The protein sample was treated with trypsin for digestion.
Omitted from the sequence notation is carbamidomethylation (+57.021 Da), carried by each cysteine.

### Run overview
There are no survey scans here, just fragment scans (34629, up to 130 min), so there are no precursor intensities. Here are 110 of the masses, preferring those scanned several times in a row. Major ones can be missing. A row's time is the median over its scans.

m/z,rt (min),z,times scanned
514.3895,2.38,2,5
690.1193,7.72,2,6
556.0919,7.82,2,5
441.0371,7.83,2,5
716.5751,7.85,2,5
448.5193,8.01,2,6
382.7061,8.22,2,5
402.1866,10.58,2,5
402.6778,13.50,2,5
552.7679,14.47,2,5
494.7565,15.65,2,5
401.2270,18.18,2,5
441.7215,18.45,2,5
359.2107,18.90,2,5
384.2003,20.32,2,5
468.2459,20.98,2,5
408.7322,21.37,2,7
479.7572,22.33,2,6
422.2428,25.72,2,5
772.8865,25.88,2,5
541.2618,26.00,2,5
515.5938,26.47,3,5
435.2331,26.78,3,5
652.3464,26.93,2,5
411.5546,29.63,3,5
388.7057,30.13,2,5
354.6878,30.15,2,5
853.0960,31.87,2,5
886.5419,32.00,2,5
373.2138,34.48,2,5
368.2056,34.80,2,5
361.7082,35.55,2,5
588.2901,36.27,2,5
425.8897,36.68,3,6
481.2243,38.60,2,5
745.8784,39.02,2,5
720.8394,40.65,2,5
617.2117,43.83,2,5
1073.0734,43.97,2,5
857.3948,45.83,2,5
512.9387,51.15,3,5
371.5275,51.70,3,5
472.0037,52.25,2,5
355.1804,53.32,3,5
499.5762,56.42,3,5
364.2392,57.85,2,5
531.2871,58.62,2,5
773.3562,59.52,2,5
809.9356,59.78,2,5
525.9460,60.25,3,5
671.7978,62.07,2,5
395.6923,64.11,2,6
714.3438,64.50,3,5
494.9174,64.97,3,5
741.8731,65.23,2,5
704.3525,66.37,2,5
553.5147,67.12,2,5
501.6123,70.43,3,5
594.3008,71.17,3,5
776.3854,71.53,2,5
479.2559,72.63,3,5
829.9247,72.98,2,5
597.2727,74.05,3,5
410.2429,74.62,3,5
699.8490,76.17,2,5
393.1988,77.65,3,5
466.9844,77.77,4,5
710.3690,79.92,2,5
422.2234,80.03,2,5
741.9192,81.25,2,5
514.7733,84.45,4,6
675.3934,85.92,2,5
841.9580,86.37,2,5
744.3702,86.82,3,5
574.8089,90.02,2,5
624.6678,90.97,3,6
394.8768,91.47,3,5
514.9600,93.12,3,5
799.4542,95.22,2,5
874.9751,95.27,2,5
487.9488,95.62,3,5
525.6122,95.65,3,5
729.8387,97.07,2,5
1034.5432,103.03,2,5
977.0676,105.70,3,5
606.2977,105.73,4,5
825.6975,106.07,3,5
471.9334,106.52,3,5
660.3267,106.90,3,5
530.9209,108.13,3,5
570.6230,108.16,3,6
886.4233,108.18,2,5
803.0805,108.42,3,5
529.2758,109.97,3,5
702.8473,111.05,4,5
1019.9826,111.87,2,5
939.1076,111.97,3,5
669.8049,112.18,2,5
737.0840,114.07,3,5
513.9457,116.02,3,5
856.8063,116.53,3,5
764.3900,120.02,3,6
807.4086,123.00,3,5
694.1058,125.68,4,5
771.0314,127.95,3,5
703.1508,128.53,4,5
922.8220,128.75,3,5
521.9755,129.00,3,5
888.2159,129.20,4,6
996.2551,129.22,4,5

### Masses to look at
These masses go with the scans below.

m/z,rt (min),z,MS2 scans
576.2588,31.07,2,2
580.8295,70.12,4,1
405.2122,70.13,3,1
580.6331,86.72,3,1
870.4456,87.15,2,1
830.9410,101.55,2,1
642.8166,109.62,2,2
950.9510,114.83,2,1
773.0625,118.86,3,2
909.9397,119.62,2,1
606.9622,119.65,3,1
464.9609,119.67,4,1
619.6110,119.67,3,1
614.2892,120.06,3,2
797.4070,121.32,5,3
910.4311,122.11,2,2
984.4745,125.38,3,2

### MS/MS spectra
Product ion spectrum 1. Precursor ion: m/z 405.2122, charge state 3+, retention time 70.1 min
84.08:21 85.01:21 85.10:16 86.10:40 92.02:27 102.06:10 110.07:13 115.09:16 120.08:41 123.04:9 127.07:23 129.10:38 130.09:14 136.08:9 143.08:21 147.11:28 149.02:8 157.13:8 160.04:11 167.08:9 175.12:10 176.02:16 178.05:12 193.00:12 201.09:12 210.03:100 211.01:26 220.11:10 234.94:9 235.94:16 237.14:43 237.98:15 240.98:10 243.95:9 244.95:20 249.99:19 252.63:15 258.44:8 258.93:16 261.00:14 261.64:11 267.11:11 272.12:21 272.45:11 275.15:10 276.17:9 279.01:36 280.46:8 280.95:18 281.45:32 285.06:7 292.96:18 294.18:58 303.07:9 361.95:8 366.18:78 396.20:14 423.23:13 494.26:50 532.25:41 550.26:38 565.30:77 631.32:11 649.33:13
Leading candidate: VHEPSVAAEFK, firm, 99%
Explained peaks:
84.08 21 Imm-K-NH3
85.01 21 ?
85.10 16 ?
86.10 40 ?
92.02 27 ?
102.06 10 Imm-E
110.07 13 Imm-H
115.09 16 ?
120.08 41 Imm-F
123.04 9 ?
127.07 23 ?
129.10 38 y1-H2O
130.09 14 y1-NH3
136.08 9 ?
143.08 21 ?
147.11 28 y1
149.02 8 ?
157.13 8 ?
160.04 11 ?
167.08 9 ?
175.12 10 ?
176.02 16 ?
178.05 12 ?
193.00 12 ?
201.09 12 ?
210.03 100 ?
211.01 26 ?
220.11 10 ?
234.94 9 ?
235.94 16 ?
237.14 43 b2
237.98 15 ?
240.98 10 ?
243.95 9 ?
244.95 20 ?
249.99 19 ?
252.63 15 ?
258.44 8 ?
258.93 16 ?
261.00 14 ?
261.64 11 ?
267.11 11 ?
272.12 21 int. AAE
272.45 11 ?
275.15 10 ?
276.17 9 y2-H2O
279.01 36 ?
280.46 8 ?
280.95 18 ?
281.45 32 ?
285.06 7 ?
292.96 18 ?
294.18 58 y2
303.07 9 ?
361.95 8 ?
366.18 78 b3
396.20 14 ?
423.23 13 y3
494.26 50 y4
532.25 41 b5-H2O
550.26 38 b5
565.30 77 y5
631.32 11 b6-H2O
649.33 13 b6

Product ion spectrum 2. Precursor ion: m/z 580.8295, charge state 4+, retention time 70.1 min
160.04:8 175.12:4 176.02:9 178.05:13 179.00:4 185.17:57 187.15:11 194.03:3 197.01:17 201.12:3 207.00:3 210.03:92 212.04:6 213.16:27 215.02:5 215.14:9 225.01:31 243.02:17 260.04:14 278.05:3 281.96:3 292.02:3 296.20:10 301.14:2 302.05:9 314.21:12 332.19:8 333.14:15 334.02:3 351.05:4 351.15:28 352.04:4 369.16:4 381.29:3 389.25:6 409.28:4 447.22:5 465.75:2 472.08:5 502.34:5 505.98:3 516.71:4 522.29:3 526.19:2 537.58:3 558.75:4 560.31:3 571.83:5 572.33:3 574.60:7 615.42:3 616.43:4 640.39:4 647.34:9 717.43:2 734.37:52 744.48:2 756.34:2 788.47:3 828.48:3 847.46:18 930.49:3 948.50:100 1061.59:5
Leading candidate: unidentified

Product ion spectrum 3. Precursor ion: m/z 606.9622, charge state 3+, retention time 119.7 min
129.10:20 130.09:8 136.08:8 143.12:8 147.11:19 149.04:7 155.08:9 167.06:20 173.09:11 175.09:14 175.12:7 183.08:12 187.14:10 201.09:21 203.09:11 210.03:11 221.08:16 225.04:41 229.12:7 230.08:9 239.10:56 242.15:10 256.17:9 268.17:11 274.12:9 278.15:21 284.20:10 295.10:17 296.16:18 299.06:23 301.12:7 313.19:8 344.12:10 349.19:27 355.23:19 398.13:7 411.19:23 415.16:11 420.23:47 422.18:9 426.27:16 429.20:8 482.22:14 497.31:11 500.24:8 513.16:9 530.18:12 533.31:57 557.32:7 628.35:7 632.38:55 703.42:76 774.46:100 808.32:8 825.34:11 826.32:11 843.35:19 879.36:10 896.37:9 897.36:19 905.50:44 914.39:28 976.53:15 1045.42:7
Leading candidate: EALDANNDAMAAVIAAMK, firm, 99%
Explained peaks:
129.10 20 y1-H2O
130.09 8 y1-NH3
136.08 8 ?
143.12 8 ?
147.11 19 y1
149.04 7 ?
155.08 9 ?
167.06 20 ?
173.09 11 a2
175.09 14 int. AM-CO
175.12 7 ?
183.08 12 b2-H2O
187.14 10 ?
201.09 21 b2
203.09 11 int. AM
210.03 11 ?
221.08 16 ?
225.04 41 ?
229.12 7 int. LD
230.08 9 int. ND
239.10 56 ?
242.15 10 int. AAV
256.17 9 int. IAA
268.17 11 ?
274.12 9 int. AMA
278.15 21 y2
284.20 10 int. AVI
295.10 17 ?
296.16 18 b3-H2O
299.06 23 ?
301.12 7 int. DAN
313.19 8 ?
344.12 10 int. NND
349.19 27 y3
355.23 19 int. AAVI
398.13 7 ?
411.19 23 b4-H2O
415.16 11 int. DANN
420.23 47 y4
422.18 9 ?
426.27 16 ?
429.20 8 b4
482.22 14 b5-H2O
497.31 11 ?
500.24 8 b5
513.16 9 ?
530.18 12 ?
533.31 57 y5
557.32 7 ?
628.35 7 ?
632.38 55 y6
703.42 76 y7
774.46 100 y8
808.32 8 ?
825.34 11 b8-H2O
826.32 11 b8-NH3
843.35 19 b8
879.36 10 ?
896.37 9 b9-H2O
897.36 19 b9-NH3
905.50 44 y9
914.39 28 b9
976.53 15 y10
1045.42 7 b10

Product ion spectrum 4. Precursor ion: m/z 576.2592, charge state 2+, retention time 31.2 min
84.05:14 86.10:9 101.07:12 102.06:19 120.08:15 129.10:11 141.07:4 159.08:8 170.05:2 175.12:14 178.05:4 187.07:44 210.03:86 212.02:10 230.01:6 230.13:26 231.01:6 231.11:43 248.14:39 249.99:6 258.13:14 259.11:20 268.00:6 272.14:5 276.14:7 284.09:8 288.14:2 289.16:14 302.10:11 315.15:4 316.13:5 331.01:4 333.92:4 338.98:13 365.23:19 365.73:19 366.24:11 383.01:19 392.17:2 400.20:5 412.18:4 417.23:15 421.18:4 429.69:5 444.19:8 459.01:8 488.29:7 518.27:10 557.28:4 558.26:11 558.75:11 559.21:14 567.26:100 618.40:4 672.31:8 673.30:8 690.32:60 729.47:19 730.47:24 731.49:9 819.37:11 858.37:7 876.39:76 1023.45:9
Leading candidate: QFGEDGTQNR, firm, 99%
Explained peaks:
84.05 14 Imm-E-H2O
86.10 9 ?
101.07 12 a1
102.06 19 Imm-E
120.08 15 Imm-F
129.10 11 ?
141.07 4 int. GT-H2O
159.08 8 int. GT
170.05 2 ?
175.12 14 y1
178.05 4 ?
187.07 44 int. GE
210.03 86 ?
212.02 10 ?
230.01 6 ?
230.13 26 ?
231.01 6 ?
231.11 43 ?
248.14 39 a2
249.99 6 ?
258.13 14 b2-H2O
259.11 20 b2-NH3
268.00 6 ?
272.14 5 y2-NH3
276.14 7 b2
284.09 8 int. GED-H2O
288.14 2 ?
289.16 14 y2
302.10 11 int. GED
315.15 4 b3-H2O
316.13 5 b3-NH3
331.01 4 ?
333.92 4 ?
338.98 13 ?
365.23 19 ?
365.73 19 ?
366.24 11 ?
383.01 19 ?
392.17 2 ?
400.20 5 y3-NH3
412.18 4 ?
417.23 15 y3
421.18 4 ?
429.69 5 y8-H2O++
444.19 8 b4-H2O
459.01 8 ?
488.29 7 ?
518.27 10 y4
557.28 4 y5-H2O
558.26 11 ?
558.75 11 ?
559.21 14 b5-H2O
567.26 100 prec-H2O++
618.40 4 ?
672.31 8 y6-H2O
673.30 8 y6-NH3
690.32 60 y6
729.47 19 ?
730.47 24 ?
731.49 9 ?
819.37 11 y7
858.37 7 y8-H2O
876.39 76 y8
1023.45 9 y9

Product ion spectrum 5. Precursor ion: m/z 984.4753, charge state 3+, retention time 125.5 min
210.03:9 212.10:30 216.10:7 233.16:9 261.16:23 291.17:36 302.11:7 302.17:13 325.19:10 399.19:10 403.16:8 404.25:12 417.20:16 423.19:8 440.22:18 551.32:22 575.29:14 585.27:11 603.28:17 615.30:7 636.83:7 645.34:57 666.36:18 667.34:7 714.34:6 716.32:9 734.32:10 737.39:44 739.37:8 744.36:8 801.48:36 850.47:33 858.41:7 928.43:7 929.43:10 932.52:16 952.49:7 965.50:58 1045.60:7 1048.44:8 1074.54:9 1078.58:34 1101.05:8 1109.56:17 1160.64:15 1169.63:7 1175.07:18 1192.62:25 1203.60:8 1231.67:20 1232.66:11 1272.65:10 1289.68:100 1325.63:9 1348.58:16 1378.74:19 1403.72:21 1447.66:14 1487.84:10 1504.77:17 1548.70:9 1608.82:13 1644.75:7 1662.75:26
Leading candidate: SLTDWMANEGKDVTNPNLDIADFIGSK, firm, 99%
Explained peaks:
210.03 9 ?
212.10 30 int. NP
216.10 7 int. TN
233.16 9 int. FI-CO
261.16 23 int. FI
291.17 36 y3
302.11 7 int. DW
302.17 13 b3
325.19 10 int. PNL
399.19 10 b4-H2O
403.16 8 int. TDW
404.25 12 y4
417.20 16 b4
423.19 8 ?
440.22 18 int. PNLD
551.32 22 y5
575.29 14 a5
585.27 11 b5-H2O
603.28 17 b5
615.30 7 ?
636.83 7 y12-NH3++
645.34 57 y12++
666.36 18 y6
667.34 7 ?
714.34 6 ?
716.32 9 b6-H2O
734.32 10 b6
737.39 44 y7
739.37 8 ?
744.36 8 ?
801.48 36 ?
850.47 33 y8
858.41 7 ?
928.43 7 b17-H2O++
929.43 10 ?
932.52 16 ?
952.49 7 y18++
965.50 58 y9
1045.60 7 ?
1048.44 8 b9
1074.54 9 ?
1078.58 34 y10
1101.05 8 y21-NH3++
1109.56 17 y21++
1160.64 15 ?
1169.63 7 ?
1175.07 18 y22++
1192.62 25 y11
1203.60 8 ?
1231.67 20 ?
1232.66 11 ?
1272.65 10 y12-NH3
1289.68 100 y12
1325.63 9 y24++
1348.58 16 b12
1378.74 19 ?
1403.72 21 y13
1447.66 14 b13
1487.84 10 ?
1504.77 17 y14
1548.70 9 b14
1608.82 13 ?
1644.75 7 b15-H2O
1662.75 26 b15

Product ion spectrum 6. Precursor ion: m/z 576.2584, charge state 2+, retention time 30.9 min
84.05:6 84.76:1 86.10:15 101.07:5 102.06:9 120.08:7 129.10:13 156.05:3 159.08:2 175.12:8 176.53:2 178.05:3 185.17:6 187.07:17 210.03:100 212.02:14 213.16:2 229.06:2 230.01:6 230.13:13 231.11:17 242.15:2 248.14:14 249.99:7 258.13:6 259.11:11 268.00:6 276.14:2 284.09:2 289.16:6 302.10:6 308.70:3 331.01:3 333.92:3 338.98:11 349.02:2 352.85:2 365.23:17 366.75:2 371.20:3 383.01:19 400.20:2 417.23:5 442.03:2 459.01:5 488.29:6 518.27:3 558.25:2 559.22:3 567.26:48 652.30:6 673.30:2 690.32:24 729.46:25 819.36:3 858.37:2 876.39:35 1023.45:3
Same precursor as scan 4 and at about the same time. Shared peaks include scan 4's y1, y2, y3, y4, y6, y7, y8 and y9.
Leading candidate: QFGEDGTQNR, firm, 99%
Explained peaks:
84.05 6 Imm-E-H2O
84.76 1 ?
86.10 15 ?
101.07 5 a1
102.06 9 Imm-E
120.08 7 Imm-F
129.10 13 ?
156.05 3 ?
159.08 2 ?
175.12 8 y1
176.53 2 ?
178.05 3 ?
185.17 6 ?
187.07 17 ?
210.03 100 ?
212.02 14 ?
213.16 2 ?
229.06 2 ?
230.01 6 ?
230.13 13 ?
231.11 17 ?
242.15 2 ?
248.14 14 a2
249.99 7 ?
258.13 6 b2-H2O
259.11 11 b2-NH3
268.00 6 ?
276.14 2 b2
284.09 2 int. GED-H2O
289.16 6 y2
302.10 6 int. GED
308.70 3 ?
331.01 3 ?
333.92 3 ?
338.98 11 ?
349.02 2 ?
352.85 2 ?
365.23 17 ?
366.75 2 ?
371.20 3 ?
383.01 19 ?
400.20 2 y3-NH3
417.23 5 y3
442.03 2 ?
459.01 5 ?
488.29 6 ?
518.27 3 y4
558.25 2 ?
559.22 3 b5-H2O
567.26 48 prec-H2O++
652.30 6 ?
673.30 2 y6-NH3
690.32 24 y6
729.46 25 ?
819.36 3 y7
858.37 2 y8-H2O
876.39 35 y8
1023.45 3 y9

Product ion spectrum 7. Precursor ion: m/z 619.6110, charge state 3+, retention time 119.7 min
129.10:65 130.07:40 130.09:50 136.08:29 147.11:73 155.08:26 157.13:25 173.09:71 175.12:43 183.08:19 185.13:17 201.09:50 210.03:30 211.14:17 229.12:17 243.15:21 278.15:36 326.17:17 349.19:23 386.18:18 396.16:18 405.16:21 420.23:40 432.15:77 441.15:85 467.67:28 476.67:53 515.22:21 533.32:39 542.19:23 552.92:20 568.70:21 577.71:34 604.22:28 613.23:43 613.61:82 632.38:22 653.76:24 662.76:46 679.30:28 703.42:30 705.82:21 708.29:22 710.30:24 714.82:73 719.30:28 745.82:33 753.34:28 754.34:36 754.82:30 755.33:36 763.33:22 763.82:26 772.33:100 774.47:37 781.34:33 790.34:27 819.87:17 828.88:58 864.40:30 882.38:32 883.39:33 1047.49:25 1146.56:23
Against scan 3, this peptide measures about 37.95 Da heavier. Recurring here: that scan's y1, y2, y3, y4, y5, y6, y7 and y8.
Leading candidate: EALDANNDAMAAVIAAMK with a calcium ion in place of two protons (+37.947 Da); the site is not settled, good, 90%
Explained peaks:
129.10 65 y1-H2O
130.07 40 ?
130.09 50 y1-NH3
136.08 29 ?
147.11 73 y1
155.08 26 ?
157.13 25 int. AL-CO
173.09 71 a2
175.12 43 ?
183.08 19 b2-H2O
185.13 17 int. AL
201.09 50 b2
210.03 30 ?
211.14 17 ?
229.12 17 int. LD
243.15 21 ?
278.15 36 y2
326.17 17 ?
349.19 23 y3
386.18 18 ?
396.16 18 ?
405.16 21 ?
420.23 40 y4
432.15 77 ?
441.15 85 ?
467.67 28 ?
476.67 53 ?
515.22 21 ?
533.32 39 y5
542.19 23 ?
552.92 20 y16+++
568.70 21 ?
577.71 34 ?
604.22 28 ?
613.23 43 ?
613.61 82 prec-H2O+++
632.38 22 y6
653.76 24 ?
662.76 46 ?
679.30 28 y13++
703.42 30 y7
705.82 21 y14-H2O++
708.29 22 ?
710.30 24 ?
714.82 73 y14++
719.30 28 ?
745.82 33 ?
753.34 28 ?
754.34 36 ?
754.82 30 ?
755.33 36 ?
763.33 22 y15-H2O++
763.82 26 y15-NH3++
772.33 100 y15++
774.47 37 y8
781.34 33 ?
790.34 27 ?
819.87 17 y16-H2O++
828.88 58 y16++
864.40 30 y17++
882.38 32 ?
883.39 33 ?
1047.49 25 ?
1146.56 23 ?

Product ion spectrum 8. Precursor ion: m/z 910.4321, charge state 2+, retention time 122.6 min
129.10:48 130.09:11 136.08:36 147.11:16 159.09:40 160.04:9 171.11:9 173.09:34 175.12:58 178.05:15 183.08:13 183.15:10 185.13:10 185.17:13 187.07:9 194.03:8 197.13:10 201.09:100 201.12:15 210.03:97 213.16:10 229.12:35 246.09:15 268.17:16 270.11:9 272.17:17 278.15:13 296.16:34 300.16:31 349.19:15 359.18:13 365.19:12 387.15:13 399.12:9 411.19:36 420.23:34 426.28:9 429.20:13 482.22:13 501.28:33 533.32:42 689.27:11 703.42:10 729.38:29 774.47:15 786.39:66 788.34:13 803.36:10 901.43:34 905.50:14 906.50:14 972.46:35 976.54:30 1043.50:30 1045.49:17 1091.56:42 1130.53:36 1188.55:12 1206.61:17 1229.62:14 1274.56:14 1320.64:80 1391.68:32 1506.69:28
Compared with scan 3, this peptide measures about 0.98 Da heavier. Shared peaks include that scan's y2, y3, y4, y5, y7, y8, y9 and y10.
Leading candidate: EALDANN(deam)DAMAAVIAAMK, good, 90%; alternatively EALDAN(deam)NDAMAAVIAAMK, speculative, 5%
Explained peaks, taking the likeliest candidate:
129.10 48 y1-H2O
130.09 11 y1-NH3
136.08 36 ?
147.11 16 y1
159.09 40 ?
160.04 9 ?
171.11 9 int. AV
173.09 34 a2
175.12 58 ?
178.05 15 ?
183.08 13 b2-H2O
183.15 10 ?
185.13 10 int. AL
185.17 13 int. VI-CO
187.07 9 int. DA
194.03 8 ?
197.13 10 ?
201.09 100 b2
201.12 15 int. LD-CO
210.03 97 ?
213.16 10 int. VI
229.12 35 int. LD
246.09 15 ?
268.17 16 ?
270.11 9 ?
272.17 17 ?
278.15 13 y2
296.16 34 b3-H2O
300.16 31 int. ALD
349.19 15 y3
359.18 13 ?
365.19 12 ?
387.15 13 ?
399.12 9 ?
411.19 36 b4-H2O
420.23 34 y4
426.28 9 ?
429.20 13 b4
482.22 13 b5-H2O
501.28 33 ?
533.32 42 y5
689.27 11 ?
703.42 10 y7
729.38 29 ?
774.47 15 y8
786.39 66 ?
788.34 13 ?
803.36 10 ?
901.43 34 prec-H2O++
905.50 14 y9
906.50 14 y9 isotope
972.46 35 ?
976.54 30 y10
1043.50 30 ?
1045.49 17 ?
1091.56 42 y11
1130.53 36 ?
1188.55 12 ?
1206.61 17 y12
1229.62 14 ?
1274.56 14 ?
1320.64 80 y13
1391.68 32 y14
1506.69 28 y15

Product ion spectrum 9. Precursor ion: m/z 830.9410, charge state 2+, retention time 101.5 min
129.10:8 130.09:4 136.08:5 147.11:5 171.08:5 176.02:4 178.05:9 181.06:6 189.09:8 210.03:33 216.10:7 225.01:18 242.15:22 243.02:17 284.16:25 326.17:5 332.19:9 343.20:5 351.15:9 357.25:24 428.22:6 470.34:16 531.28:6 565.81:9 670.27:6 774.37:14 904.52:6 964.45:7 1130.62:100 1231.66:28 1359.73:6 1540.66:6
Leading candidate: STLQTPESFAELPLK, firm, 99%
Explained peaks:
129.10 8 y1-H2O
130.09 4 y1-NH3
136.08 5 ?
147.11 5 y1
171.08 5 b2-H2O
176.02 4 ?
178.05 9 ?
181.06 6 ?
189.09 8 b2
210.03 33 ?
216.10 7 ?
225.01 18 ?
242.15 22 int. LQ
243.02 17 ?
284.16 25 b3-H2O
326.17 5 ?
332.19 9 ?
343.20 5 int. TLQ
351.15 9 ?
357.25 24 y3
428.22 6 ?
470.34 16 y4
531.28 6 b5
565.81 9 y10++
670.27 6 ?
774.37 14 ?
904.52 6 y8
964.45 7 ?
1130.62 100 y10
1231.66 28 y11
1359.73 6 y12
1540.66 6 ?

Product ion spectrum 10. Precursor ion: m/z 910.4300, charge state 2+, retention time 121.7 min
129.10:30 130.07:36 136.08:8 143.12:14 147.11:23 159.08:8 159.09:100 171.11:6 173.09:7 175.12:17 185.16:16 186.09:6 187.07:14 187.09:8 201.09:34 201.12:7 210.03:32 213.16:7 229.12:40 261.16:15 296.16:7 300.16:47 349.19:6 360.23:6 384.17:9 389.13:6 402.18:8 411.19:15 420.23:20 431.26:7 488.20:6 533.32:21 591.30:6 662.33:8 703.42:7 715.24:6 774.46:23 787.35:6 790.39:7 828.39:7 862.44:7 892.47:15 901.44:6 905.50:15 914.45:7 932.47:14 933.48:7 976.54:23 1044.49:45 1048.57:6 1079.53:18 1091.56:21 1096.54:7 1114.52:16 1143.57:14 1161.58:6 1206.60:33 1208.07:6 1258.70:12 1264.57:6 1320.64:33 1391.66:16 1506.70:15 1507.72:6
The same precursor as scan 8. Shared peaks include that scan's y8, y9, y10, y11, y12, y13, y14 and y15.
Leading candidate: EALDANN(deam)DAMAAVIAAMK, good, 95%
Explained peaks:
129.10 30 y1-H2O
130.07 36 ?
136.08 8 ?
143.12 14 ?
147.11 23 y1
159.08 8 ?
159.09 100 ?
171.11 6 ?
173.09 7 a2
175.12 17 ?
185.16 16 ?
186.09 6 ?
187.07 14 ?
187.09 8 ?
201.09 34 b2
201.12 7 ?
210.03 32 ?
213.16 7 ?
229.12 40 ?
261.16 15 ?
296.16 7 b3-H2O
300.16 47 int. ALD
349.19 6 y3
360.23 6 ?
384.17 9 ?
389.13 6 ?
402.18 8 ?
411.19 15 b4-H2O
420.23 20 y4
431.26 7 ?
488.20 6 ?
533.32 21 y5
591.30 6 ?
662.33 8 ?
703.42 7 y7
715.24 6 ?
774.46 23 y8
787.35 6 ?
790.39 7 ?
828.39 7 ?
862.44 7 ?
892.47 15 ?
901.44 6 prec-H2O++
905.50 15 y9
914.45 7 ?
932.47 14 ?
933.48 7 ?
976.54 23 y10
1044.49 45 ?
1048.57 6 ?
1079.53 18 ?
1091.56 21 y11
1096.54 7 ?
1114.52 16 ?
1143.57 14 ?
1161.58 6 ?
1206.60 33 y12
1208.07 6 ?
1258.70 12 ?
1264.57 6 ?
1320.64 33 y13
1391.66 16 y14
1506.70 15 y15
1507.72 6 ?

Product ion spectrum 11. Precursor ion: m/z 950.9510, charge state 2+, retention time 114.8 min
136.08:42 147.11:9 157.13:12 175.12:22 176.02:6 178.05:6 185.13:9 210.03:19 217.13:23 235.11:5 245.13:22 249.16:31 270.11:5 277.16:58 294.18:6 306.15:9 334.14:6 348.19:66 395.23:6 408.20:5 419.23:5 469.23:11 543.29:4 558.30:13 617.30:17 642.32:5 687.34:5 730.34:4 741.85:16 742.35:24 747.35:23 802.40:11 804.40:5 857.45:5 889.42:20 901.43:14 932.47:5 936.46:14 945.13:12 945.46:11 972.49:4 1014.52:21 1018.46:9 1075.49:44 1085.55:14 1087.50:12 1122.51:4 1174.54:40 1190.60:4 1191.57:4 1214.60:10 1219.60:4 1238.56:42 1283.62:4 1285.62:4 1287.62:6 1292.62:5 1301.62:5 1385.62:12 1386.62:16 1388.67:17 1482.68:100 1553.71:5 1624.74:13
Leading candidate: LYAAPFYGESSFVMYR, firm, 99%
Explained peaks:
136.08 42 Imm-Y
147.11 9 ?
157.13 12 ?
175.12 22 y1
176.02 6 ?
178.05 6 ?
185.13 9 ?
210.03 19 ?
217.13 23 int. PF-CO
235.11 5 int. YA
245.13 22 int. PF
249.16 31 a2
270.11 5 ?
277.16 58 b2
294.18 6 ?
306.15 9 int. YAA
334.14 6 ?
348.19 66 b3
395.23 6 ?
408.20 5 int. PFY
419.23 5 b4
469.23 11 y3
543.29 4 ?
558.30 13 ?
617.30 17 ?
642.32 5 ?
687.34 5 ?
730.34 4 ?
741.85 16 y12++
742.35 24 y12++ isotope
747.35 23 ?
802.40 11 y6
804.40 5 ?
857.45 5 ?
889.42 20 y7
901.43 14 ?
932.47 5 ?
936.46 14 ?
945.13 12 ?
945.46 11 ?
972.49 4 ?
1014.52 21 ?
1018.46 9 y8
1075.49 44 y9
1085.55 14 ?
1087.50 12 ?
1122.51 4 ?
1174.54 40 ?
1190.60 4 ?
1191.57 4 ?
1214.60 10 ?
1219.60 4 ?
1238.56 42 y10
1283.62 4 ?
1285.62 4 ?
1287.62 6 ?
1292.62 5 ?
1301.62 5 ?
1385.62 12 y11
1386.62 16 y11 isotope
1388.67 17 ?
1482.68 100 y12
1553.71 5 y13
1624.74 13 y14

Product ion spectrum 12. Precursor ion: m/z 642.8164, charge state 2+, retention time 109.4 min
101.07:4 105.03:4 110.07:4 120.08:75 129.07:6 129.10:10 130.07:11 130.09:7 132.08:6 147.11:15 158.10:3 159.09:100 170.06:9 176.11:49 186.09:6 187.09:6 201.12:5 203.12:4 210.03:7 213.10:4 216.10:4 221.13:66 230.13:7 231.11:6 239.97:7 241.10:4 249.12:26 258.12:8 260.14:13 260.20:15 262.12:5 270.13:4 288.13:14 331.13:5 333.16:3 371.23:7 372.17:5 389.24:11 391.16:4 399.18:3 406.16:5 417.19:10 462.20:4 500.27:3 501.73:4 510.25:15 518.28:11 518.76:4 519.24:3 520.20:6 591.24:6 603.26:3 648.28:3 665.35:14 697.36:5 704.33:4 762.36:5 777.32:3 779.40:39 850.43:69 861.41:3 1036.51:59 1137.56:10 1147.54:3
Leading candidate: FTWANFEELK, firm, 99%
Explained peaks:
101.07 4 ?
105.03 4 ?
110.07 4 ?
120.08 75 Imm-F
129.07 6 ?
129.10 10 y1-H2O
130.07 11 ?
130.09 7 y1-NH3
132.08 6 ?
147.11 15 y1
158.10 3 ?
159.09 100 Imm-W
170.06 9 ?
176.11 49 ?
186.09 6 ?
187.09 6 ?
201.12 5 ?
203.12 4 ?
210.03 7 ?
213.10 4 ?
216.10 4 ?
221.13 66 a2
230.13 7 int. WA-CO
231.11 6 b2-H2O
239.97 7 ?
241.10 4 ?
249.12 26 b2
258.12 8 int. WA
260.14 13 int. TW-CO
260.20 15 y2
262.12 5 int. NF
270.13 4 int. TW-H2O
288.13 14 int. TW
331.13 5 ?
333.16 3 int. ANF
371.23 7 y3-H2O
372.17 5 int. WAN
389.24 11 y3
391.16 4 int. NFE
399.18 3 ?
406.16 5 int. FEE
417.19 10 b3-H2O
462.20 4 int. ANFE
500.27 3 y4-H2O
501.73 4 ?
510.25 15 y8-NH3++
518.28 11 y4
518.76 4 y8++
519.24 3 int. WANF
520.20 6 ?
591.24 6 ?
603.26 3 b5-NH3
648.28 3 ?
665.35 14 y5
697.36 5 ?
704.33 4 ?
762.36 5 y6-NH3
777.32 3 ?
779.40 39 y6
850.43 69 y7
861.41 3 ?
1036.51 59 y8
1137.56 10 y9
1147.54 3 ?

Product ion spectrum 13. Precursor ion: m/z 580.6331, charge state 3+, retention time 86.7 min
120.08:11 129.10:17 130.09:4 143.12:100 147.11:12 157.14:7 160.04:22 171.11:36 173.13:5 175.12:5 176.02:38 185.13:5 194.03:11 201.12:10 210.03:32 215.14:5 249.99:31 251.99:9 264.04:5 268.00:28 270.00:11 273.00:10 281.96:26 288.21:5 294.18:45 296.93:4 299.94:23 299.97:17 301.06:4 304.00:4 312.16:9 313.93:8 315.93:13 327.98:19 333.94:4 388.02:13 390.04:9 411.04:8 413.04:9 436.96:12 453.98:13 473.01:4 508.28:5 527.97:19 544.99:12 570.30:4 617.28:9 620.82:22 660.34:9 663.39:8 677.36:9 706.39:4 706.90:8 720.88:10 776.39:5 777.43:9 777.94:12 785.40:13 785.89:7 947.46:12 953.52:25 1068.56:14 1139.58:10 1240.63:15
Leading candidate: AVESITADGPYKVDFK, firm, 99%
Explained peaks:
120.08 11 Imm-F
129.10 17 y1-H2O
130.09 4 y1-NH3
143.12 100 a2
147.11 12 y1
157.14 7 ?
160.04 22 ?
171.11 36 b2
173.13 5 ?
175.12 5 ?
176.02 38 ?
185.13 5 ?
194.03 11 ?
201.12 10 ?
210.03 32 ?
215.14 5 ?
249.99 31 ?
251.99 9 ?
264.04 5 ?
268.00 28 ?
270.00 11 ?
273.00 10 ?
281.96 26 ?
288.21 5 ?
294.18 45 y2
296.93 4 ?
299.94 23 ?
299.97 17 ?
301.06 4 ?
304.00 4 ?
312.16 9 ?
313.93 8 ?
315.93 13 ?
327.98 19 ?
333.94 4 ?
388.02 13 ?
390.04 9 ?
411.04 8 ?
413.04 9 ?
436.96 12 ?
453.98 13 ?
473.01 4 ?
508.28 5 y4
527.97 19 ?
544.99 12 ?
570.30 4 y10++
617.28 9 ?
620.82 22 y11++
660.34 9 ?
663.39 8 ?
677.36 9 y12++
706.39 4 ?
706.90 8 ?
720.88 10 y13++
776.39 5 y14-H2O++
777.43 9 ?
777.94 12 ?
785.40 13 y14++
785.89 7 ?
947.46 12 ?
953.52 25 y8
1068.56 14 y9
1139.58 10 y10
1240.63 15 y11

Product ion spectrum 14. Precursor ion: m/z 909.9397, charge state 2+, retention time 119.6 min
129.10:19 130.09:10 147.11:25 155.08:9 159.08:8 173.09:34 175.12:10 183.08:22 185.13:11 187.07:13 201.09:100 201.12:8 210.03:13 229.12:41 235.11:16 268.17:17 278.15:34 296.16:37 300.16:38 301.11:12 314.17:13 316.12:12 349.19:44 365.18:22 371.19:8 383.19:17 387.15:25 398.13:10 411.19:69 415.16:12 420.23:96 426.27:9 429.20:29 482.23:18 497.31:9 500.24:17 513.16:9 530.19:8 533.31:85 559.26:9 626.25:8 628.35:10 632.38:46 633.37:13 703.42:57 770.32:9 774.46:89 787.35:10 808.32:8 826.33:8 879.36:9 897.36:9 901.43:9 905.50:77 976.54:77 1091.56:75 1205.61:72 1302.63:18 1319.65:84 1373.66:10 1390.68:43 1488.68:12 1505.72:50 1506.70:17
The same neutral mass as scan 3, at another charge and at about the same time. The peaks in common include that scan's y3, y4, y5, y6, y7, y8, y9 and y10.
Leading candidate: EALDANNDAMAAVIAAMK, firm, 99%
Explained peaks:
129.10 19 y1-H2O
130.09 10 y1-NH3
147.11 25 y1
155.08 9 ?
159.08 8 int. DA-CO
173.09 34 a2
175.12 10 ?
183.08 22 b2-H2O
185.13 11 int. AL
187.07 13 int. DA
201.09 100 b2
201.12 8 int. LD-CO
210.03 13 ?
229.12 41 int. LD
235.11 16 ?
268.17 17 ?
278.15 34 y2
296.16 37 b3-H2O
300.16 38 int. ALD
301.11 12 int. DAN
314.17 13 b3
316.12 12 ?
349.19 44 y3
365.18 22 ?
371.19 8 int. ALDA
383.19 17 ?
387.15 25 ?
398.13 10 ?
411.19 69 b4-H2O
415.16 12 int. DANN
420.23 96 y4
426.27 9 ?
429.20 29 b4
482.23 18 b5-H2O
497.31 9 ?
500.24 17 b5
513.16 9 ?
530.19 8 ?
533.31 85 y5
559.26 9 ?
626.25 8 ?
628.35 10 ?
632.38 46 y6
633.37 13 ?
703.42 57 y7
770.32 9 ?
774.46 89 y8
787.35 10 ?
808.32 8 ?
826.33 8 ?
879.36 9 ?
897.36 9 b9-NH3
901.43 9 prec-NH3++
905.50 77 y9
976.54 77 y10
1091.56 75 y11
1205.61 72 y12
1302.63 18 y13-NH3
1319.65 84 y13
1373.66 10 y14-NH3
1390.68 43 y14
1488.68 12 y15-NH3
1505.72 50 y15
1506.70 17 ?

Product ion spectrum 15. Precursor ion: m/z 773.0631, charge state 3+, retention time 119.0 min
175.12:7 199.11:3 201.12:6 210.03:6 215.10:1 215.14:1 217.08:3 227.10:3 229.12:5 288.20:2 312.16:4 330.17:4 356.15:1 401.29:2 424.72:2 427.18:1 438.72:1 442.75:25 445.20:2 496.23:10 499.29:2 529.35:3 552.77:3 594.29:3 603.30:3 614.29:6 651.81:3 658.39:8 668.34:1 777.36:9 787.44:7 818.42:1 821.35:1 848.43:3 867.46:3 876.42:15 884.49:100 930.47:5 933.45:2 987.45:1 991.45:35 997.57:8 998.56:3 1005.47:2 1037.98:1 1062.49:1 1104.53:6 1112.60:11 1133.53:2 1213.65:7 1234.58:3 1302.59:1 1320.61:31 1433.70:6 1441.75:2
Leading candidate: GIRDGDYVDLTDIPEEQLLR, firm, 99%
Explained peaks:
175.12 7 y1
199.11 3 int. PE-CO
201.12 6 int. DL-CO
210.03 6 ?
215.10 1 int. VD
215.14 1 int. LT
217.08 3 int. TD
227.10 3 int. PE
229.12 5 int. DL
288.20 2 y2
312.16 4 int. DLT-H2O
330.17 4 int. DLT
356.15 1 int. PEE
401.29 2 y3
424.72 2 ?
427.18 1 ?
438.72 1 b8++
442.75 25 y7++
445.20 2 int. DLTD
496.23 10 b9++
499.29 2 y8++
529.35 3 y4
552.77 3 b10++
594.29 3 b11-H2O++
603.30 3 b11++
614.29 6 b6
651.81 3 b12-H2O++
658.39 8 y5
668.34 1 ?
777.36 9 b7
787.44 7 y6
818.42 1 ?
821.35 1 ?
848.43 3 a8
867.46 3 y7-NH3
876.42 15 b8
884.49 100 y7
930.47 5 ?
933.45 2 ?
987.45 1 ?
991.45 35 b9
997.57 8 y8
998.56 3 ?
1005.47 2 ?
1037.98 1 ?
1062.49 1 ?
1104.53 6 b10
1112.60 11 y9
1133.53 2 ?
1213.65 7 y10
1234.58 3 ?
1302.59 1 ?
1320.61 31 b12
1433.70 6 b13
1441.75 2 y12
Another precursor seems to contribute: QGATWSDGSPVTAEDFVYSFR (3+), giving 818.42: y6 | 933.45: y7 | 1062.49: y8 | 1133.53: y9 | 1234.58: y10

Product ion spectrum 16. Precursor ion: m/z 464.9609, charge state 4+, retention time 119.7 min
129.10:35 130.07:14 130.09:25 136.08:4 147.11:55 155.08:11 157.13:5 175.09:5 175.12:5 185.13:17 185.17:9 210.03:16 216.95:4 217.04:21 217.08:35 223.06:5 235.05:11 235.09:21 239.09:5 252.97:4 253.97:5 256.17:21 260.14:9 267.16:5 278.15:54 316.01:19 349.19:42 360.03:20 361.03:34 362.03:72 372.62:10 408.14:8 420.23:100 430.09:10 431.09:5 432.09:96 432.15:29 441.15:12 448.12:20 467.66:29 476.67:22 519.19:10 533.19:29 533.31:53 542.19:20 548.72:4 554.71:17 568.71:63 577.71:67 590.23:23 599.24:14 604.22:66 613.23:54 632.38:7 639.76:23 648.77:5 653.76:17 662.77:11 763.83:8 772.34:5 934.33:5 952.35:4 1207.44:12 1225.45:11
Leading candidate: EALDANNDAMAAVIAAMK with a calcium ion in place of two protons (+37.947 Da) (unlocalised), tentative, 40%
Explained peaks:
129.10 35 y1-H2O
130.07 14 ?
130.09 25 y1-NH3
136.08 4 ?
147.11 55 y1
155.08 11 ?
157.13 5 ?
175.09 5 ?
175.12 5 ?
185.13 17 ?
185.17 9 ?
210.03 16 ?
216.95 4 ?
217.04 21 ?
217.08 35 ?
223.06 5 ?
235.05 11 ?
235.09 21 ?
239.09 5 ?
252.97 4 ?
253.97 5 ?
256.17 21 int. IAA
260.14 9 y2-H2O
267.16 5 y5++
278.15 54 y2
316.01 19 ?
349.19 42 y3
360.03 20 ?
361.03 34 ?
362.03 72 ?
372.62 10 ?
408.14 8 ?
420.23 100 y4
430.09 10 ?
431.09 5 ?
432.09 96 ?
432.15 29 ?
441.15 12 ?
448.12 20 ?
467.66 29 ?
476.67 22 ?
519.19 10 ?
533.19 29 ?
533.31 53 y5
542.19 20 ?
548.72 4 ?
554.71 17 ?
568.71 63 ?
577.71 67 ?
590.23 23 ?
599.24 14 ?
604.22 66 ?
613.23 54 ?
632.38 7 y6
639.76 23 ?
648.77 5 ?
653.76 17 ?
662.77 11 ?
763.83 8 y15-NH3++
772.34 5 y15++
934.33 5 b9-H2O
952.35 4 ?
1207.44 12 b12-H2O
1225.45 11 b12

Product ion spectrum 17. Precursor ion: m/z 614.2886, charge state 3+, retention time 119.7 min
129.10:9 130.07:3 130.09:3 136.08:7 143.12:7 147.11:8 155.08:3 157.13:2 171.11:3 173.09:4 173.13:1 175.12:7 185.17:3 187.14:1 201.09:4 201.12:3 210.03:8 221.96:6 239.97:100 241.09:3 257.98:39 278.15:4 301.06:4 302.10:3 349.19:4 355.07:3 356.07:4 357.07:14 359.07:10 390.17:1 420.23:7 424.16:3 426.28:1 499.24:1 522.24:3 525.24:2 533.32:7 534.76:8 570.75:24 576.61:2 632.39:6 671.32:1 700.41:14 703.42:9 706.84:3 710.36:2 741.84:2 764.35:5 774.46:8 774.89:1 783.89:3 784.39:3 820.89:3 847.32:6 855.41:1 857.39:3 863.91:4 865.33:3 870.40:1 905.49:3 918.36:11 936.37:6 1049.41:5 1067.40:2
Compared with scan 14, this peptide measures about 21.98 Da heavier. Shared peaks include that scan's y2, y3, y4, y5, y6, y7, y8 and y9.
Leading candidate: EALDANNDAMAAVIAAMK plus a sodium ion in place of a proton (+21.982 Da), site not determined, good, 90%
Explained peaks:
129.10 9 y1-H2O
130.07 3 ?
130.09 3 y1-NH3
136.08 7 ?
143.12 7 ?
147.11 8 y1
155.08 3 ?
157.13 2 ?
171.11 3 ?
173.09 4 a2
173.13 1 ?
175.12 7 ?
185.17 3 ?
187.14 1 ?
201.09 4 b2
201.12 3 ?
210.03 8 ?
221.96 6 ?
239.97 100 ?
241.09 3 ?
257.98 39 ?
278.15 4 y2
301.06 4 ?
302.10 3 ?
349.19 4 y3
355.07 3 ?
356.07 4 ?
357.07 14 ?
359.07 10 ?
390.17 1 ?
420.23 7 y4
424.16 3 ?
426.28 1 ?
499.24 1 ?
522.24 3 ?
525.24 2 ?
533.32 7 y5
534.76 8 ?
570.75 24 ?
576.61 2 ?
632.39 6 y6
671.32 1 y13++
700.41 14 ?
703.42 9 y7
706.84 3 y14++
710.36 2 ?
741.84 2 ?
764.35 5 y15++
774.46 8 y8
774.89 1 ?
783.89 3 ?
784.39 3 ?
820.89 3 y16++
847.32 6 b8-H2O
855.41 1 ?
857.39 3 ?
863.91 4 ?
865.33 3 b8
870.40 1 ?
905.49 3 y9
918.36 11 b9-H2O
936.37 6 b9
1049.41 5 b10-H2O
1067.40 2 b10

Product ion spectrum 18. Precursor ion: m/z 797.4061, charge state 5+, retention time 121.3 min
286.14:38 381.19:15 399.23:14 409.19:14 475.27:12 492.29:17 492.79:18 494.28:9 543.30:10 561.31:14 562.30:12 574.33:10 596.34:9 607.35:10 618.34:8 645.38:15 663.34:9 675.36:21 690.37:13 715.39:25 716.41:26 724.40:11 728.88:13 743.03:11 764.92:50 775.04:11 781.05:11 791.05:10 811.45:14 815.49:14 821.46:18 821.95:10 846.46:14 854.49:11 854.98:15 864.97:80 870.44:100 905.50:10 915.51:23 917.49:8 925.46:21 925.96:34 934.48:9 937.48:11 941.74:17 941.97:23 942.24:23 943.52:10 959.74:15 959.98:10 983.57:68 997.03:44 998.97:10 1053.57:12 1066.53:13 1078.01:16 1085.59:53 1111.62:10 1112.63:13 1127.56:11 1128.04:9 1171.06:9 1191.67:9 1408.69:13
Leading candidate: no peptide assigned

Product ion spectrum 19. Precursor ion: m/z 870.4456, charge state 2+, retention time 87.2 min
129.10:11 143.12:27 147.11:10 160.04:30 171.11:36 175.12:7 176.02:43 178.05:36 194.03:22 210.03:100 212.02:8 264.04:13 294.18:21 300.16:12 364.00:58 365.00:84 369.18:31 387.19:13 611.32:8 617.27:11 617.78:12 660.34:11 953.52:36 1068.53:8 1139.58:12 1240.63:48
Same neutral mass as scan 13, at another charge and at about the same time. The peaks in common include scan 13's b2, y1, y2, y8, y9, y10 and y11.
Leading candidate: AVESITADGPYKVDFK, firm, 99%
Explained peaks:
129.10 11 y1-H2O
143.12 27 a2
147.11 10 y1
160.04 30 ?
171.11 36 b2
175.12 7 ?
176.02 43 ?
178.05 36 ?
194.03 22 ?
210.03 100 ?
212.02 8 ?
264.04 13 ?
294.18 21 y2
300.16 12 b3
364.00 58 ?
365.00 84 ?
369.18 31 b4-H2O
387.19 13 b4
611.32 8 ?
617.27 11 ?
617.78 12 ?
660.34 11 ?
953.52 36 y8
1068.53 8 y9
1139.58 12 y10
1240.63 48 y11

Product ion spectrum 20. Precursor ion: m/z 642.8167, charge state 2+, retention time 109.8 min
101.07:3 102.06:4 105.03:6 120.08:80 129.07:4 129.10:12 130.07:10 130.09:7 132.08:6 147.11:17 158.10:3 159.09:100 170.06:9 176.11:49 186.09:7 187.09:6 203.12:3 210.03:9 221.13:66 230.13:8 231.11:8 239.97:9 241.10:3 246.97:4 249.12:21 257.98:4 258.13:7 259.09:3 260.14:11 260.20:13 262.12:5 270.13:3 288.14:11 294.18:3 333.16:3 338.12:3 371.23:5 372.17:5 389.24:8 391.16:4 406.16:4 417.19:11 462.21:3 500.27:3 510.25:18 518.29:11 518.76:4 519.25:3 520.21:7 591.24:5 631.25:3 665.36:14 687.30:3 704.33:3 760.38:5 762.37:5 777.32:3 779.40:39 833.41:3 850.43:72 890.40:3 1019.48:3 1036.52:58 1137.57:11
Same precursor as scan 12 and at about the same time. Recurring here: that scan's y3, y4, y5, y6, y7, y8, y8++ and y9.
Leading candidate: FTWANFEELK, firm, 99%
Explained peaks:
101.07 3 ?
102.06 4 Imm-E
105.03 6 ?
120.08 80 Imm-F
129.07 4 ?
129.10 12 y1-H2O
130.07 10 ?
130.09 7 y1-NH3
132.08 6 ?
147.11 17 y1
158.10 3 ?
159.09 100 Imm-W
170.06 9 ?
176.11 49 ?
186.09 7 ?
187.09 6 ?
203.12 3 ?
210.03 9 ?
221.13 66 a2
230.13 8 int. WA-CO
231.11 8 b2-H2O
239.97 9 ?
241.10 3 ?
246.97 4 ?
249.12 21 b2
257.98 4 ?
258.13 7 int. WA
259.09 3 int. EE
260.14 11 int. TW-CO
260.20 13 y2
262.12 5 int. NF
270.13 3 int. TW-H2O
288.14 11 int. TW
294.18 3 ?
333.16 3 int. ANF
338.12 3 ?
371.23 5 y3-H2O
372.17 5 int. WAN
389.24 8 y3
391.16 4 int. NFE
406.16 4 int. FEE
417.19 11 b3-H2O
462.21 3 ?
500.27 3 y4-H2O
510.25 18 y8-NH3++
518.29 11 y4
518.76 4 y8++
519.25 3 int. FEEL
520.21 7 int. NFEE
591.24 5 ?
631.25 3 ?
665.36 14 y5
687.30 3 ?
704.33 3 ?
760.38 5 ?
762.37 5 y6-NH3
777.32 3 ?
779.40 39 y6
833.41 3 y7-NH3
850.43 72 y7
890.40 3 ?
1019.48 3 ?
1036.52 58 y8
1137.57 11 y9

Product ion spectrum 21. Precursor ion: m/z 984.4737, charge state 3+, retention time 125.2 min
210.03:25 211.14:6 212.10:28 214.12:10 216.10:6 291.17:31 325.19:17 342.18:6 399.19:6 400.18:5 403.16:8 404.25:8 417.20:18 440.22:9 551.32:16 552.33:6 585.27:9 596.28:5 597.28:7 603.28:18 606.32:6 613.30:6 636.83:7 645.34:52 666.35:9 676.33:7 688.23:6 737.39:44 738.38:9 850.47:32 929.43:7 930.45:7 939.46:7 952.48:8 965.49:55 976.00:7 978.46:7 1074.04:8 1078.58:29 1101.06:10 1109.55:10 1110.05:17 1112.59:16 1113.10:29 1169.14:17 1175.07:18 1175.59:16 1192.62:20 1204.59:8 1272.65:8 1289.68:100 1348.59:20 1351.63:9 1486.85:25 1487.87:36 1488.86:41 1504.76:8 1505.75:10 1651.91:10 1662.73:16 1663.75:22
The same precursor as scan 5 and at about the same time. Shared peaks include scan 5's y10, y11, y12, y12++, y14, y18++, y21++ and y22++.
Leading candidate: SLTDWMANEGKDVTNPNLDIADFIGSK, firm, 99%
Explained peaks:
210.03 25 ?
211.14 6 ?
212.10 28 int. NP
214.12 10 ?
216.10 6 int. TN
291.17 31 y3
325.19 17 int. PNL
342.18 6 ?
399.19 6 b4-H2O
400.18 5 ?
403.16 8 int. TDW
404.25 8 y4
417.20 18 b4
440.22 9 int. PNLD
551.32 16 y5
552.33 6 ?
585.27 9 b5-H2O
596.28 5 ?
597.28 7 ?
603.28 18 b5
606.32 6 ?
613.30 6 ?
636.83 7 y12-NH3++
645.34 52 y12++
666.35 9 y6
676.33 7 ?
688.23 6 ?
737.39 44 y7
738.38 9 ?
850.47 32 y8
929.43 7 ?
930.45 7 ?
939.46 7 ?
952.48 8 y18++
965.49 55 y9
976.00 7 ?
978.46 7 prec-H2O+++
1074.04 8 y20++
1078.58 29 y10
1101.06 10 y21-NH3++
1109.55 10 y21++
1110.05 17 y21++ isotope
1112.59 16 ?
1113.10 29 ?
1169.14 17 ?
1175.07 18 y22++
1175.59 16 y11-NH3
1192.62 20 y11
1204.59 8 ?
1272.65 8 y12-NH3
1289.68 100 y12
1348.59 20 b12
1351.63 9 ?
1486.85 25 ?
1487.87 36 ?
1488.86 41 ?
1504.76 8 y14
1505.75 10 ?
1651.91 10 ?
1662.73 16 b15
1663.75 22 b15 isotope

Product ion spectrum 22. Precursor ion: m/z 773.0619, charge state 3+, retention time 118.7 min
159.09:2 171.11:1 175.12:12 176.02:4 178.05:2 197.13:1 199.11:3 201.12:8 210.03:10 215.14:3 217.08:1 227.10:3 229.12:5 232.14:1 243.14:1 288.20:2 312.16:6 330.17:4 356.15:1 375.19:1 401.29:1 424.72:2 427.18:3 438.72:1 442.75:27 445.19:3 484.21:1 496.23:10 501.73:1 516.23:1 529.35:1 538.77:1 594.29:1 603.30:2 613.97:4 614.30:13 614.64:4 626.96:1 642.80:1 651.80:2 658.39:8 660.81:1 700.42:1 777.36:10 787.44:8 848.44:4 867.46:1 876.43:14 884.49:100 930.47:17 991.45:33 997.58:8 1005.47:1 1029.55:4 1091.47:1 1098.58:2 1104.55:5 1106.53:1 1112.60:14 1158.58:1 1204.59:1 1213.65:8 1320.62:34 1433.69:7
The same precursor as scan 15 and at about the same time. The peaks in common include that scan's y4, y5, y6, y7, y7++, y8, y9 and y10.
Leading candidate: GIRDGDYVDLTDIPEEQLLR, firm, 99%
Explained peaks:
159.09 2 ?
171.11 1 b2
175.12 12 y1
176.02 4 ?
178.05 2 ?
197.13 1 int. LT-H2O
199.11 3 int. PE-CO
201.12 8 int. DL-CO
210.03 10 ?
215.14 3 int. LT
217.08 1 int. TD
227.10 3 int. PE
229.12 5 int. DL
232.14 1 ?
243.14 1 ?
288.20 2 y2
312.16 6 int. DLT-H2O
330.17 4 int. DLT
356.15 1 int. PEE
375.19 1 ?
401.29 1 y3
424.72 2 ?
427.18 3 ?
438.72 1 b8++
442.75 27 y7++
445.19 3 int. DLTD
484.21 1 int. PEEQ
496.23 10 b9++
501.73 1 ?
516.23 1 ?
529.35 1 y4
538.77 1 ?
594.29 1 b11-H2O++
603.30 2 b11++
613.97 4 ?
614.30 13 b6
614.64 4 ?
626.96 1 ?
642.80 1 ?
651.80 2 b12-H2O++
658.39 8 y5
660.81 1 b12++
700.42 1 ?
777.36 10 b7
787.44 8 y6
848.44 4 ?
867.46 1 y7-NH3
876.43 14 b8
884.49 100 y7
930.47 17 ?
991.45 33 b9
997.58 8 y8
1005.47 1 ?
1029.55 4 ?
1091.47 1 ?
1098.58 2 ?
1104.55 5 b10
1106.53 1 ?
1112.60 14 y9
1158.58 1 ?
1204.59 1 ?
1213.65 8 y10
1320.62 34 b12
1433.69 7 b13

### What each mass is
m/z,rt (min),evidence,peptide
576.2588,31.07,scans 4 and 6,QFGEDGTQNR
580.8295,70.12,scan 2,unassigned
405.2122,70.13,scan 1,VHEPSVAAEFK
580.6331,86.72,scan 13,AVESITADGPYKVDFK
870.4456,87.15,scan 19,AVESITADGPYKVDFK
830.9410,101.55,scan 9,STLQTPESFAELPLK
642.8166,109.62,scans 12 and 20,FTWANFEELK
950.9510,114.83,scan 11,LYAAPFYGESSFVMYR
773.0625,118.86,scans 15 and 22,GIRDGDYVDLTDIPEEQLLR
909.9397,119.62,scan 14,EALDANNDAMAAVIAAMK
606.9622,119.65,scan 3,EALDANNDAMAAVIAAMK
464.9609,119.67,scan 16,EALDANNDAMAAVIAAMK + a calcium ion in place of two protons (+37.947 Da) (site open) (only a guess)
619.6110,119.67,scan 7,EALDANNDAMAAVIAAMK with a calcium ion in place of two protons (+37.947 Da); the site is not settled
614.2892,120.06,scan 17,EALDANNDAMAAVIAAMK with a sodium ion in place of a proton (+21.982 Da) (unlocalised)
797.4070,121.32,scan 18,unassigned
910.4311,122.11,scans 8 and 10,EALDANN(deam)DAMAAVIAAMK
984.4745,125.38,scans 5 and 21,SLTDWMANEGKDVTNPNLDIADFIGSK